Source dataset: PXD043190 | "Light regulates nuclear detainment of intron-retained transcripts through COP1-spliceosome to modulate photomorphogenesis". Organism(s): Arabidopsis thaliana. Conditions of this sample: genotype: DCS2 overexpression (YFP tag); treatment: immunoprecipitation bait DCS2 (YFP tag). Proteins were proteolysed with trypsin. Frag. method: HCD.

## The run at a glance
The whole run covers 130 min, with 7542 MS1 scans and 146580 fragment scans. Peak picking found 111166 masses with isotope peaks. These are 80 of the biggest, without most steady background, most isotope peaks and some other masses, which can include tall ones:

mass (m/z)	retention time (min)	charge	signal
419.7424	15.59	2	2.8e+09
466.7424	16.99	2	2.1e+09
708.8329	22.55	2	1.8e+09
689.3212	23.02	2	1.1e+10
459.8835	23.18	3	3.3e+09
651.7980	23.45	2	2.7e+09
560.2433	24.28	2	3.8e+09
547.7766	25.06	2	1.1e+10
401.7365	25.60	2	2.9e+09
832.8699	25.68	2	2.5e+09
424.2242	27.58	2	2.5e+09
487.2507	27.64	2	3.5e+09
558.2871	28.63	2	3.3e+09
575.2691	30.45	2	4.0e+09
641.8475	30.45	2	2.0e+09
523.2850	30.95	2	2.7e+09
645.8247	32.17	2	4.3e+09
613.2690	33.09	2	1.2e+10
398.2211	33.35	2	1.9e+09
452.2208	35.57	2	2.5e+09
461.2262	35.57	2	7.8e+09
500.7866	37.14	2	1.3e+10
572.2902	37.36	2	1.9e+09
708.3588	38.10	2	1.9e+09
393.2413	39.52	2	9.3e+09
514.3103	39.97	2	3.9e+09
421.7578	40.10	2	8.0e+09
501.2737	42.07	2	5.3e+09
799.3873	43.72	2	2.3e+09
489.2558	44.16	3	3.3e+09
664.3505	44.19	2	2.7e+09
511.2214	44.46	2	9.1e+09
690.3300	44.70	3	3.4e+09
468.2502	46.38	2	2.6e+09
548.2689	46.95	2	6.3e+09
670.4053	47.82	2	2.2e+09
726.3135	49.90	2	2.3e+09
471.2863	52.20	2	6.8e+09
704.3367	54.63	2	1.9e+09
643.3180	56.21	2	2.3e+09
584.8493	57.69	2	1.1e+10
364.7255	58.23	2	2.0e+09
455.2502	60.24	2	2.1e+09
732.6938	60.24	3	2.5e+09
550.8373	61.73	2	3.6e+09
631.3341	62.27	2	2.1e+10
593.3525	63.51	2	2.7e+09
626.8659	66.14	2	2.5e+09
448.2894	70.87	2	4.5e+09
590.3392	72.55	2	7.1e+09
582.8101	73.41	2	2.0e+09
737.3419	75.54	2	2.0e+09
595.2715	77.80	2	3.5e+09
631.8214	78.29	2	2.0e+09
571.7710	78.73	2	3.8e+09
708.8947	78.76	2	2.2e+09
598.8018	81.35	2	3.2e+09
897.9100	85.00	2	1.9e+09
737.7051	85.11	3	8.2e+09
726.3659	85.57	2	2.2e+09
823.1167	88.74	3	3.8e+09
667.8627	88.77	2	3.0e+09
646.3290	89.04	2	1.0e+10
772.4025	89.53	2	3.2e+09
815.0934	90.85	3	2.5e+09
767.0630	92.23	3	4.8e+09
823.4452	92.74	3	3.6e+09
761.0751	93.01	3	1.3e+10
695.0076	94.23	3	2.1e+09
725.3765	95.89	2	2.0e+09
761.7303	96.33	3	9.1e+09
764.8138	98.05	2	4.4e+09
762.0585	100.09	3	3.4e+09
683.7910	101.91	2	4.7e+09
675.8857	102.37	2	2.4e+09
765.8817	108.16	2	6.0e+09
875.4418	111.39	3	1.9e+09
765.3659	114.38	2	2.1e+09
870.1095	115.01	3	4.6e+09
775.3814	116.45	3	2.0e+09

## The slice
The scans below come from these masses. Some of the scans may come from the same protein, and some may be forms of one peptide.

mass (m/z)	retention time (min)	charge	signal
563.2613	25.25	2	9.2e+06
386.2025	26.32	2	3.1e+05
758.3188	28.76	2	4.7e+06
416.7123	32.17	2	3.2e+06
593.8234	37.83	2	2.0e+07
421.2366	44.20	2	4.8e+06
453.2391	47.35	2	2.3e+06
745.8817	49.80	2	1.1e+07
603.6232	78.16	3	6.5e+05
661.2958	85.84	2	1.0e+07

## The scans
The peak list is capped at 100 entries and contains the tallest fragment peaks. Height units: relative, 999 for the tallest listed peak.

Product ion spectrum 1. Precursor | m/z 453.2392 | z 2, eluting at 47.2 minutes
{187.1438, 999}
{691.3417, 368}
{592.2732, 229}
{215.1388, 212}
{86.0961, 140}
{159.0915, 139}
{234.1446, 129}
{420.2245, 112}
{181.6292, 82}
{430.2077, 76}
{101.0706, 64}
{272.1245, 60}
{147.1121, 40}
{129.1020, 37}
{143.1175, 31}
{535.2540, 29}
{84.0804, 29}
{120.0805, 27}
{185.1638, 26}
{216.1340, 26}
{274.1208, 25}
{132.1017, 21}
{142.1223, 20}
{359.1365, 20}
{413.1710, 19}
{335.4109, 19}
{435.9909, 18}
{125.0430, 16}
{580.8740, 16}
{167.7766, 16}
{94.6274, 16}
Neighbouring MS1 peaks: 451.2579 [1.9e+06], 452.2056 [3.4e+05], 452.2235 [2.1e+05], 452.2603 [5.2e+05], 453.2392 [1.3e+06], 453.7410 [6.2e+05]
First choice: TLVGDWSK [99%]
Source protein: Aspartokinase 2, chloroplastic (AK2, O23653)
Fragment annotation: 84.0804 (Imm-K-NH3); 86.0961 (Imm-L/I); 129.1020 (y1-H2O); 147.1121 (y1); 159.0915 (Imm-W); 187.1438 (a2); 215.1388 (b2); 216.1340 (y2-H2O); 234.1446 (y2); 272.1245 (VGD internal); 274.1208 (WS internal); 359.1365 (GDW internal); 420.2245 (y3); 535.2540 (y4); 592.2732 (y5); 691.3417 (y6)

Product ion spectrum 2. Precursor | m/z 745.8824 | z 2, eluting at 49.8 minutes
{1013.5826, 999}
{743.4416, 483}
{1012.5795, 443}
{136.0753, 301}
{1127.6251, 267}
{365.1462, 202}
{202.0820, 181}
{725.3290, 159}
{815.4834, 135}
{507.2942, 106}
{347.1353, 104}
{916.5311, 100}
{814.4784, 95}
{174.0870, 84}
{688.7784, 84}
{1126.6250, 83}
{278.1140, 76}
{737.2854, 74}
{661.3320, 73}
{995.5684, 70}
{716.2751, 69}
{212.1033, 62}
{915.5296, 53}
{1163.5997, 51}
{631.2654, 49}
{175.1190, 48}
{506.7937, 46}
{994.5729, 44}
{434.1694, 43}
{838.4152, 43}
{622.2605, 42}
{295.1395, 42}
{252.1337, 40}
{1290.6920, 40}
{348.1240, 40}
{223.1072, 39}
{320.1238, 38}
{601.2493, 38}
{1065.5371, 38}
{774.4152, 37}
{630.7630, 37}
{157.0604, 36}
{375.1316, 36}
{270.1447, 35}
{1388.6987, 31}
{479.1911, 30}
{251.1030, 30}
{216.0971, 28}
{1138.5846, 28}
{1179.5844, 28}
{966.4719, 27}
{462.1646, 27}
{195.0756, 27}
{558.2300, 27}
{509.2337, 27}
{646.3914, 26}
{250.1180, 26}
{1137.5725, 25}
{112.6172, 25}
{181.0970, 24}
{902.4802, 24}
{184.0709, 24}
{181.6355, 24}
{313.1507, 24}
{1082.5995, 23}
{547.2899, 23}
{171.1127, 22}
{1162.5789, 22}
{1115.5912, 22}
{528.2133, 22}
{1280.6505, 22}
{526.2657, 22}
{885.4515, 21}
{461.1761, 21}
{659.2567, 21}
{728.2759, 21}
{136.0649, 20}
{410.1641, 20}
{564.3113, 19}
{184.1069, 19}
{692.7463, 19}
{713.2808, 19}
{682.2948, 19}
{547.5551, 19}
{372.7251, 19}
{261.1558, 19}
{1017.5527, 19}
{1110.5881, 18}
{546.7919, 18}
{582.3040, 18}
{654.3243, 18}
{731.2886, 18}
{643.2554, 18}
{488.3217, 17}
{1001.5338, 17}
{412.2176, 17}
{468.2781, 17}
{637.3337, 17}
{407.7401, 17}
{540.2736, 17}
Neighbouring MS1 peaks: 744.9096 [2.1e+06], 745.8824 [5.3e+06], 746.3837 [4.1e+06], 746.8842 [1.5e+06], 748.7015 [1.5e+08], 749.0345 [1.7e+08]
First choice: NSYNPTAPGTVITR [99%]
Source protein: Aspartokinase 2, chloroplastic (AK2, O23653) (or a close relative)
Fragment annotation: 136.0753 (Imm-Y); 174.0870 (a2); 175.1190 (y1); 184.0709 (b2-H2O); 202.0820 (b2); 252.1337 (PTA-H2O internal); 270.1447 (PTA internal); 295.1395 (NPT-H2O internal); 313.1507 (NPT internal); 347.1353 (b3-H2O); 348.1240 (b3-NH3); 365.1462 (b3); 407.7401 (y8++); 461.1761 (b4-H2O); 462.1646 (b4-NH3); 479.1911 (b4); 488.3217 (y4); 506.7937 (y10++); 558.2300 (b5-H2O); 646.3914 (y6); 743.4416 (y7); 814.4784 (y8); 915.5296 (y9); 994.5729 (y10-H2O); 1012.5795 (y10); 1126.6250 (y11)

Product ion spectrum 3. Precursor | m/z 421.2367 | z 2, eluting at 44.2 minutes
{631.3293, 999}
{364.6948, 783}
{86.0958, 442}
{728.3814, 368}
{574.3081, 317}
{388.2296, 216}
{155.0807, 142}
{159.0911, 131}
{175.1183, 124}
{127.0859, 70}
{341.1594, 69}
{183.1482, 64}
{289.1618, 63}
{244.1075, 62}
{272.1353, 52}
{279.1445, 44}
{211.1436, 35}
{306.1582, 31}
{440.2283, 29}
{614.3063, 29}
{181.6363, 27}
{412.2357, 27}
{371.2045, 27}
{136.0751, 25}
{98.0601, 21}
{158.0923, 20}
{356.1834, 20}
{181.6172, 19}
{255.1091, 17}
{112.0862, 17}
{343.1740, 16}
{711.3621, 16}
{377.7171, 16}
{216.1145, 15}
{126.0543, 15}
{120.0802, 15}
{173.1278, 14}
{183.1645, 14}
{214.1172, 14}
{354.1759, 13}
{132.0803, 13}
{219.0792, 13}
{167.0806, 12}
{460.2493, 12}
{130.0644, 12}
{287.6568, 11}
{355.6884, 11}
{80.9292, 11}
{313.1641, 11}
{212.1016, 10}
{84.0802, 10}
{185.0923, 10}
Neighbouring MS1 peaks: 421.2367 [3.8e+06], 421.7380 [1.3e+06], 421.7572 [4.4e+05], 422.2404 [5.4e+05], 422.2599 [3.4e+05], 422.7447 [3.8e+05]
First choice: IPGWVNR [99%]
Source protein: At4g25680 (At4g25680, Q9SZZ6)
Fragment annotation: 86.0958 (Imm-L/I); 112.0862 (Imm-R-NH3); 127.0859 (PG-CO internal); 155.0807 (PG internal); 158.0923 (y1-NH3); 159.0911 (Imm-W); 175.1183 (y1); 183.1482 (a2); 211.1436 (b2); 214.1172 (VN internal); 216.1145 (GW-CO internal); 244.1075 (GW internal); 272.1353 (y2-NH3); 279.1445 (y4-NH3++); 287.6568 (y4++); 289.1618 (y2); 341.1594 (PGW internal); 343.1740 (GWV internal); 356.1834 (y6-NH3++); 364.6948 (y6++); 371.2045 (y3-NH3); 388.2296 (y3); 412.2357 (precursor-H2O++); 440.2283 (PGWV internal); 574.3081 (y4); 614.3063 (y5-NH3); 631.3293 (y5); 711.3621 (y6-NH3); 728.3814 (y6)

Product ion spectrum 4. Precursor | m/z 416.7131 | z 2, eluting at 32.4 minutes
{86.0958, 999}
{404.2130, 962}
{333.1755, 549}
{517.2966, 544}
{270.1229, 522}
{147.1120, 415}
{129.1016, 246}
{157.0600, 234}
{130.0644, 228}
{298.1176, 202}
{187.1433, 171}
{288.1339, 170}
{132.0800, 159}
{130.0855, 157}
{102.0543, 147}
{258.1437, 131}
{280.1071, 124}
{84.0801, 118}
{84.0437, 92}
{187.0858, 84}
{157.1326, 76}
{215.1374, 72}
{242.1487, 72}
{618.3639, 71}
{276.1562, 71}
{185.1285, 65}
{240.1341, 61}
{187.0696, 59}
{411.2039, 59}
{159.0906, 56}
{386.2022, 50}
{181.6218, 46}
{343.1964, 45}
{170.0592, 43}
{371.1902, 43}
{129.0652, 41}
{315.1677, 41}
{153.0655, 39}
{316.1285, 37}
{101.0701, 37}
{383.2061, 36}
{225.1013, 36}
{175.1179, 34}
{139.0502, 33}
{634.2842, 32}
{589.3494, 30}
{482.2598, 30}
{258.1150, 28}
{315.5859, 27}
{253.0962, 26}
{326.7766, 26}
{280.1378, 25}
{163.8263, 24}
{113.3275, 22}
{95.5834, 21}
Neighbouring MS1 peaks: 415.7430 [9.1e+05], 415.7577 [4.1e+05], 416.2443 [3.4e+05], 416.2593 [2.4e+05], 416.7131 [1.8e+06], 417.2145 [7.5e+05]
First choice: EWLAGEK [99%]
Source protein: Protein MAINTENANCE OF PSII UNDER HIGH LIGHT 1 (MPH1, Q9FL44)
Fragment annotation: 84.0437 (Imm-E-H2O); 84.0801 (Imm-K-NH3); 86.0958 (Imm-L/I); 101.0701 (AG-CO internal); 102.0543 (a1); 129.0652 (AG internal); 129.1016 (y1-H2O); 130.0855 (y1-NH3); 147.1120 (y1); 157.1326 (LA-CO internal); 159.0906 (Imm-W); 185.1285 (LA internal); 187.0696 (GE internal); 242.1487 (LAG internal); 258.1437 (y2-H2O); 276.1562 (y2); 288.1339 (a2); 298.1176 (b2-H2O); 315.1677 (y3-H2O); 316.1285 (b2); 333.1755 (y3); 371.1902 (LAGE internal); 386.2022 (y4-H2O); 404.2130 (y4); 411.2039 (b3-H2O); 517.2966 (y5)

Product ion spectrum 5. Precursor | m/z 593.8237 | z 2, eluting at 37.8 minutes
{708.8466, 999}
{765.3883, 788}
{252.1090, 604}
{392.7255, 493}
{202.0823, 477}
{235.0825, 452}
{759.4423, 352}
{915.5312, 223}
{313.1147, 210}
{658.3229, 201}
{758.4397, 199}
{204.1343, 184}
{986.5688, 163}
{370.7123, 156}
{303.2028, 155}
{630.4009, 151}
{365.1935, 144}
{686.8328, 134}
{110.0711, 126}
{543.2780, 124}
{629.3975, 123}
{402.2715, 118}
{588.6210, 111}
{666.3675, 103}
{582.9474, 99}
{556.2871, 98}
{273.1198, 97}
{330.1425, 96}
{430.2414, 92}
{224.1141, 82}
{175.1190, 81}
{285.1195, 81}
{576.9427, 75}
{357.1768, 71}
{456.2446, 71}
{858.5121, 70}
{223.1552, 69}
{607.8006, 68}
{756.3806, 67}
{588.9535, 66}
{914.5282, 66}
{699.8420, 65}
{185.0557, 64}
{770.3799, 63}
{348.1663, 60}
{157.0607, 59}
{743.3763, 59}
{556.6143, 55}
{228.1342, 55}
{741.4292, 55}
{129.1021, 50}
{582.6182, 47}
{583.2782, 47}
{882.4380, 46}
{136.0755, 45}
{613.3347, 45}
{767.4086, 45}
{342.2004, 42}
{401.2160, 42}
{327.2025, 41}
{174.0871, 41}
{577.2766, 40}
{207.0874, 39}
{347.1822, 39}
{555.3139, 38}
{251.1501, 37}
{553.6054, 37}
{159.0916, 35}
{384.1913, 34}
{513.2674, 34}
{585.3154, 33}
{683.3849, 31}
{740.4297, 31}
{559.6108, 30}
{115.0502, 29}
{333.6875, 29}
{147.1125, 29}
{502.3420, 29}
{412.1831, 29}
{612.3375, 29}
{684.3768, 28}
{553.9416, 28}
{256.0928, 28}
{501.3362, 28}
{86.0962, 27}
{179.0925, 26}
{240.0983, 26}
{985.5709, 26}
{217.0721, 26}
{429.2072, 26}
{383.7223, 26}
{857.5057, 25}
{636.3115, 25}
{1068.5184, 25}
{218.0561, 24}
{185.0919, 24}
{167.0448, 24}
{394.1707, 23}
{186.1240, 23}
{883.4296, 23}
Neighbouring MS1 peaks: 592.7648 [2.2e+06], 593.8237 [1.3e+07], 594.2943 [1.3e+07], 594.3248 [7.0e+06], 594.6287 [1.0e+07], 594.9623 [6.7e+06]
First choice: SNAGVEGAVVVGK [99%]
Source protein: Chaperonin CPN60-like 1, mitochondrial (At2g33210, Q8L7B5)
Fragment annotation: 129.1021 (y1-H2O); 147.1125 (y1); 174.0871 (a2); 185.0557 (b2-NH3); 186.1240 (y2-H2O); 202.0823 (b2); 204.1343 (y2); 228.1342 (AGV internal); 256.0928 (b3-NH3); 273.1198 (b3); 303.2028 (y3); 313.1147 (b4-NH3); 327.2025 (GAVV internal); 330.1425 (b4); 357.1768 (AGVE internal); 401.2160 (a5); 402.2715 (y4); 412.1831 (b5-NH3); 429.2072 (b5); 501.3362 (y5); 585.3154 (precursor-NH3++); 629.3975 (y7); 740.4297 (y8-H2O); 758.4397 (y8); 857.5057 (y9); 914.5282 (y10); 985.5709 (y11)

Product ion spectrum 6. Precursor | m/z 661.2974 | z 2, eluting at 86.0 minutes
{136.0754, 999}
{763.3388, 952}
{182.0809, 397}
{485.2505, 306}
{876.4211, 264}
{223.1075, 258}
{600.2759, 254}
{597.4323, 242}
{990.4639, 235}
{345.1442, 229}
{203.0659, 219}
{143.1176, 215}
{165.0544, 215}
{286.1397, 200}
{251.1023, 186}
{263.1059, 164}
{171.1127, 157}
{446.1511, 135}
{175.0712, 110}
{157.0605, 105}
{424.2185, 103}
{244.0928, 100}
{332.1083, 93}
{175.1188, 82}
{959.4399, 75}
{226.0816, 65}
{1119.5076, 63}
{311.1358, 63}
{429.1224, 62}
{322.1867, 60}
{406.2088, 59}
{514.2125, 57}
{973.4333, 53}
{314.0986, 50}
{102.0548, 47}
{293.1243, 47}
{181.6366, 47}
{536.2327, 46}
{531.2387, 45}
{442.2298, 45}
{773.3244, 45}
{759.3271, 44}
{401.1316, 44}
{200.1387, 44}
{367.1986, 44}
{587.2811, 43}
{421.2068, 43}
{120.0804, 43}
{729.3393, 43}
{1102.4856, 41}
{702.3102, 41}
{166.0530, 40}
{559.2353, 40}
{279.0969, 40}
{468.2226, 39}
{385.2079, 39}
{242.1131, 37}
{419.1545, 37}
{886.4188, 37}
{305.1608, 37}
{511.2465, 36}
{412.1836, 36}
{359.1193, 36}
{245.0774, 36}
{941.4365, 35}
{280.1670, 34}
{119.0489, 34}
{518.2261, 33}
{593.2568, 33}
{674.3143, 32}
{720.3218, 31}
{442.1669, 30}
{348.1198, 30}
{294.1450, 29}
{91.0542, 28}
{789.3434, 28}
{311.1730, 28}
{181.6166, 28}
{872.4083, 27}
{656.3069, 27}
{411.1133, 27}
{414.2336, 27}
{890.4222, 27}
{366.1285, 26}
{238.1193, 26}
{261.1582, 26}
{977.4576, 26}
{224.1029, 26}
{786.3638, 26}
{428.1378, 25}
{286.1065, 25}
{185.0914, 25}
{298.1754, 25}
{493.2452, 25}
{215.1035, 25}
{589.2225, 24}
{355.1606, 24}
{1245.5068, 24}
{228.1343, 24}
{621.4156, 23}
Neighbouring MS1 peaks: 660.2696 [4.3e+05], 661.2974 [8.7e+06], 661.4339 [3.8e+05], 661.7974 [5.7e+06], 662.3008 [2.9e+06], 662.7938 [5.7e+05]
First choice: AVDYSGPSLSYY [99%]
Source protein: Protein MAINTENANCE OF PSII UNDER HIGH LIGHT 1 (MPH1, Q9FL44)
Fragment annotation: 136.0754 (Imm-Y); 143.1176 (a2); 171.1127 (b2); 182.0809 (y1); 224.1029 (SGP-H2O internal); 242.1131 (SGP internal); 280.1670 (PSL-H2O internal); 286.1397 (b3); 298.1754 (PSL internal); 345.1442 (y2); 348.1198 (DYS-H2O internal); 366.1285 (DYS internal); 385.2079 (PSLS internal); 518.2261 (b5-H2O); 536.2327 (b5); 593.2568 (b6); 729.3393 (y6); 759.3271 (b8-H2O); 786.3638 (y7); 872.4083 (b9-H2O); 890.4222 (b9); 959.4399 (b10-H2O); 977.4576 (b10)

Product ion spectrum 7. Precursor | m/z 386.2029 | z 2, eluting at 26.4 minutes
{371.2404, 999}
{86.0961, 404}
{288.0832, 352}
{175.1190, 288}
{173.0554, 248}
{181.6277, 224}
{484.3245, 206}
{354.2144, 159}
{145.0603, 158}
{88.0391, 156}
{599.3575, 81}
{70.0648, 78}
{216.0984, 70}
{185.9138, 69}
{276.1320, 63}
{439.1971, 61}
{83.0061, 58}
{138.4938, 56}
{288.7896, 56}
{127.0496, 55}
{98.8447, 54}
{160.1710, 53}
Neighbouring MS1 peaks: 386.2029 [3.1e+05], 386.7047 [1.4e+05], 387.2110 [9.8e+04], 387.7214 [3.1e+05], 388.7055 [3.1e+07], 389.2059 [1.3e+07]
First choice: DGDIPVR [99%]
Source protein: Aspartokinase 2, chloroplastic (AK2, O23653)
Fragment annotation: 70.0648 (Imm-P); 86.0961 (Imm-L/I); 88.0391 (a1); 145.0603 (a2); 173.0554 (b2); 175.1190 (y1); 288.0832 (b3); 354.2144 (y3-NH3); 371.2404 (y3); 484.3245 (y4); 599.3575 (y5)

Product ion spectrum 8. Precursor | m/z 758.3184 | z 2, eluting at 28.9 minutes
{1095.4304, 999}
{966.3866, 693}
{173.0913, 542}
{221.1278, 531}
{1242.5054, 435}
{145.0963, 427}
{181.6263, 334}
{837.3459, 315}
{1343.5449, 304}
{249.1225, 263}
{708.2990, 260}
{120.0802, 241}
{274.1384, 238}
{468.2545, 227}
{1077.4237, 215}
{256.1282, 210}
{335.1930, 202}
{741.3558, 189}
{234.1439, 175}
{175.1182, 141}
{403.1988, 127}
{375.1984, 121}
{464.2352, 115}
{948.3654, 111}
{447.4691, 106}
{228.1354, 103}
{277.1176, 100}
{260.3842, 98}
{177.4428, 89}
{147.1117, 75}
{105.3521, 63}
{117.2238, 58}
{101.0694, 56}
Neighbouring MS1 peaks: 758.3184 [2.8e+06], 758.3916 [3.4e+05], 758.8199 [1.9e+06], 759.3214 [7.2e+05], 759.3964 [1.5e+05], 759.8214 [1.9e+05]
First choice: TATFEEEDEETSK [99%]
Source protein: Probable zinc metalloprotease EGY1, chloroplastic (EGY1, Q949Y5)
Fragment annotation: 120.0802 (Imm-F); 145.0963 (a2); 147.1117 (y1); 173.0913 (b2); 221.1278 (TF-CO internal); 234.1439 (y2); 249.1225 (TF internal); 256.1282 (b3-H2O); 274.1384 (b3); 277.1176 (FE internal); 335.1930 (y3); 403.1988 (b4-H2O); 464.2352 (y4); 708.2990 (y6); 837.3459 (y7); 966.3866 (y8); 1077.4237 (y9-H2O); 1095.4304 (y9); 1242.5054 (y10); 1343.5449 (y11)

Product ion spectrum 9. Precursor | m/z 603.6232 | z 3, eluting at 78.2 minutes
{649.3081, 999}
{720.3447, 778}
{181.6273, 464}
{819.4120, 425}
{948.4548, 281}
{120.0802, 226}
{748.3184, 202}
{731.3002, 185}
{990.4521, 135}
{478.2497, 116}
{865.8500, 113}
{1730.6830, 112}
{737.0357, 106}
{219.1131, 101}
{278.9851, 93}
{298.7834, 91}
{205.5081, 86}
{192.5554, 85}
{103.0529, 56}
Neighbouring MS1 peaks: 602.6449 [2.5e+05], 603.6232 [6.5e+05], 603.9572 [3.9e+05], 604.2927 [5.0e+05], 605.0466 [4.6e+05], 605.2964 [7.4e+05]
First choice: FANAGDTALEVAGNTAMR [90%]
Source protein: At4g25680 (At4g25680, Q9SZZ6)
Fragment annotation: 120.0802 (Imm-F); 219.1131 (b2); 649.3081 (y6); 720.3447 (y7); 731.3002 (b8-NH3); 748.3184 (b8); 819.4120 (y8); 948.4548 (y9); 990.4521 (b10)

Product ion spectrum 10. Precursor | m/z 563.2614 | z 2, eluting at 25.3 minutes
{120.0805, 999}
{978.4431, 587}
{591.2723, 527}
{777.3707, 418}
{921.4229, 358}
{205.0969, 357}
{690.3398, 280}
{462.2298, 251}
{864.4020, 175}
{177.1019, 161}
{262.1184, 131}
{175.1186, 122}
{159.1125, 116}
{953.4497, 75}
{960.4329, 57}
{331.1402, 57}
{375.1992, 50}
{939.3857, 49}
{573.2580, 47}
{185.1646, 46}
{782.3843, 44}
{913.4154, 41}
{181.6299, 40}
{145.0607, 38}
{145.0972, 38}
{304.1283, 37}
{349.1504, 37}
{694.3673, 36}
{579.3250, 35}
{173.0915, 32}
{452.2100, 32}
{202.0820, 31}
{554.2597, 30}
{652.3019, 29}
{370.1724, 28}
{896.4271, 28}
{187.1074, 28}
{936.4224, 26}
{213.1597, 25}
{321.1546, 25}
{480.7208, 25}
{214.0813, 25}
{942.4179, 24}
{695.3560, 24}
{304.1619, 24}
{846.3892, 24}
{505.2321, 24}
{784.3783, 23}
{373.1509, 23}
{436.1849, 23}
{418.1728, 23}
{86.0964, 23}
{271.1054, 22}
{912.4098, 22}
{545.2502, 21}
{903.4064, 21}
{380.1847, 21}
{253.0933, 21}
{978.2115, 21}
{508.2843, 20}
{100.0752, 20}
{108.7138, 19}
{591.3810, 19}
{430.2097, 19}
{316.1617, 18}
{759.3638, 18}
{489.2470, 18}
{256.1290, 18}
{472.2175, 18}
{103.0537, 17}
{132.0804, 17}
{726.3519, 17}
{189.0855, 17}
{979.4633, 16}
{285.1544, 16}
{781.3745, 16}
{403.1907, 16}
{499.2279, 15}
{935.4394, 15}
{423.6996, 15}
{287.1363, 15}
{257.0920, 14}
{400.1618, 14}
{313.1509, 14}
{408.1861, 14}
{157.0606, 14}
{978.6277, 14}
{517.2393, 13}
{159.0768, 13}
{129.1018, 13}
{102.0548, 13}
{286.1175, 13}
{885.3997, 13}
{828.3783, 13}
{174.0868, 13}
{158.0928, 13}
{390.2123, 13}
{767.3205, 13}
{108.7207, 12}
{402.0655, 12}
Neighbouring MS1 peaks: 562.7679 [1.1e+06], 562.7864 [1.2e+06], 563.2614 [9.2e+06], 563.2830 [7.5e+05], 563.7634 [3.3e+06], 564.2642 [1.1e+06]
First choice: FGGSSVESAER [99%]
Source protein: Aspartokinase 2, chloroplastic (AK2, O23653)
Fragment annotation: 102.0548 (Imm-E); 120.0805 (Imm-F); 145.0607 (GS internal); 158.0928 (y1-NH3); 159.0768 (SA internal); 159.1125 (SV-CO internal); 175.1186 (y1); 177.1019 (a2); 187.1074 (SV internal); 202.0820 (GGS internal); 205.0969 (b2); 262.1184 (b3); 287.1363 (y2-NH3); 304.1619 (y2); 321.1546 (a4); 331.1402 (b4-H2O); 349.1504 (b4); 375.1992 (y3); 380.1847 (y7-H2O++); 408.1861 (a5); 418.1728 (b5-H2O); 423.6996 (y8-H2O++); 436.1849 (b5); 452.2100 (y9-H2O++); 462.2298 (y4); 480.7208 (y10-H2O++); 517.2393 (b6-H2O); 554.2597 (precursor-H2O++); 573.2580 (y5-H2O); 591.2723 (y5); 690.3398 (y6); 759.3638 (y7-H2O); 777.3707 (y7); 846.3892 (y8-H2O); 864.4020 (y8); 903.4064 (y9-H2O); 921.4229 (y9); 960.4329 (y10-H2O); 978.4431 (y10)

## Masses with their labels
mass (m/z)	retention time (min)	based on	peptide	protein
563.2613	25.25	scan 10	FGGSSVESAER	AK2
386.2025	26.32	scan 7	DGDIPVR	AK2
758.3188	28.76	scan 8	TATFEEEDEETSK	EGY1
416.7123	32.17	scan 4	EWLAGEK	MPH1
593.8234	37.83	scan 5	SNAGVEGAVVVGK	At2g33210
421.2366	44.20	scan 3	IPGWVNR	At4g25680 (Q9SZZ6)
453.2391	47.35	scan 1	TLVGDWSK	AK2
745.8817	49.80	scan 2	NSYNPTAPGTVITR	AK2 (or a close relative)
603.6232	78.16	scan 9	FANAGDTALEVAGNTAMR	At4g25680 (Q9SZZ6)
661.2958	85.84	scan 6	AVDYSGPSLSYY	MPH1

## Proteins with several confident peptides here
- Scans 1, 2, 7 and 10: 4 peptides of Aspartokinase 2, chloroplastic (AK2, O23653). These scans cover residues 88-98, 253-260, 356-362 and 365-378 of its 544 residues. 1 of the peptides could also come from a close relative.
- Scans 3 and 9: 2 peptides of At4g25680 (At4g25680, Q9SZZ6). These scans cover residues 131-155 of its 252 residues.
- Scans 4 and 6: 2 peptides of Protein MAINTENANCE OF PSII UNDER HIGH LIGHT 1 (MPH1, Q9FL44). These scans cover residues 63-69 and 159-170 of its 235 residues.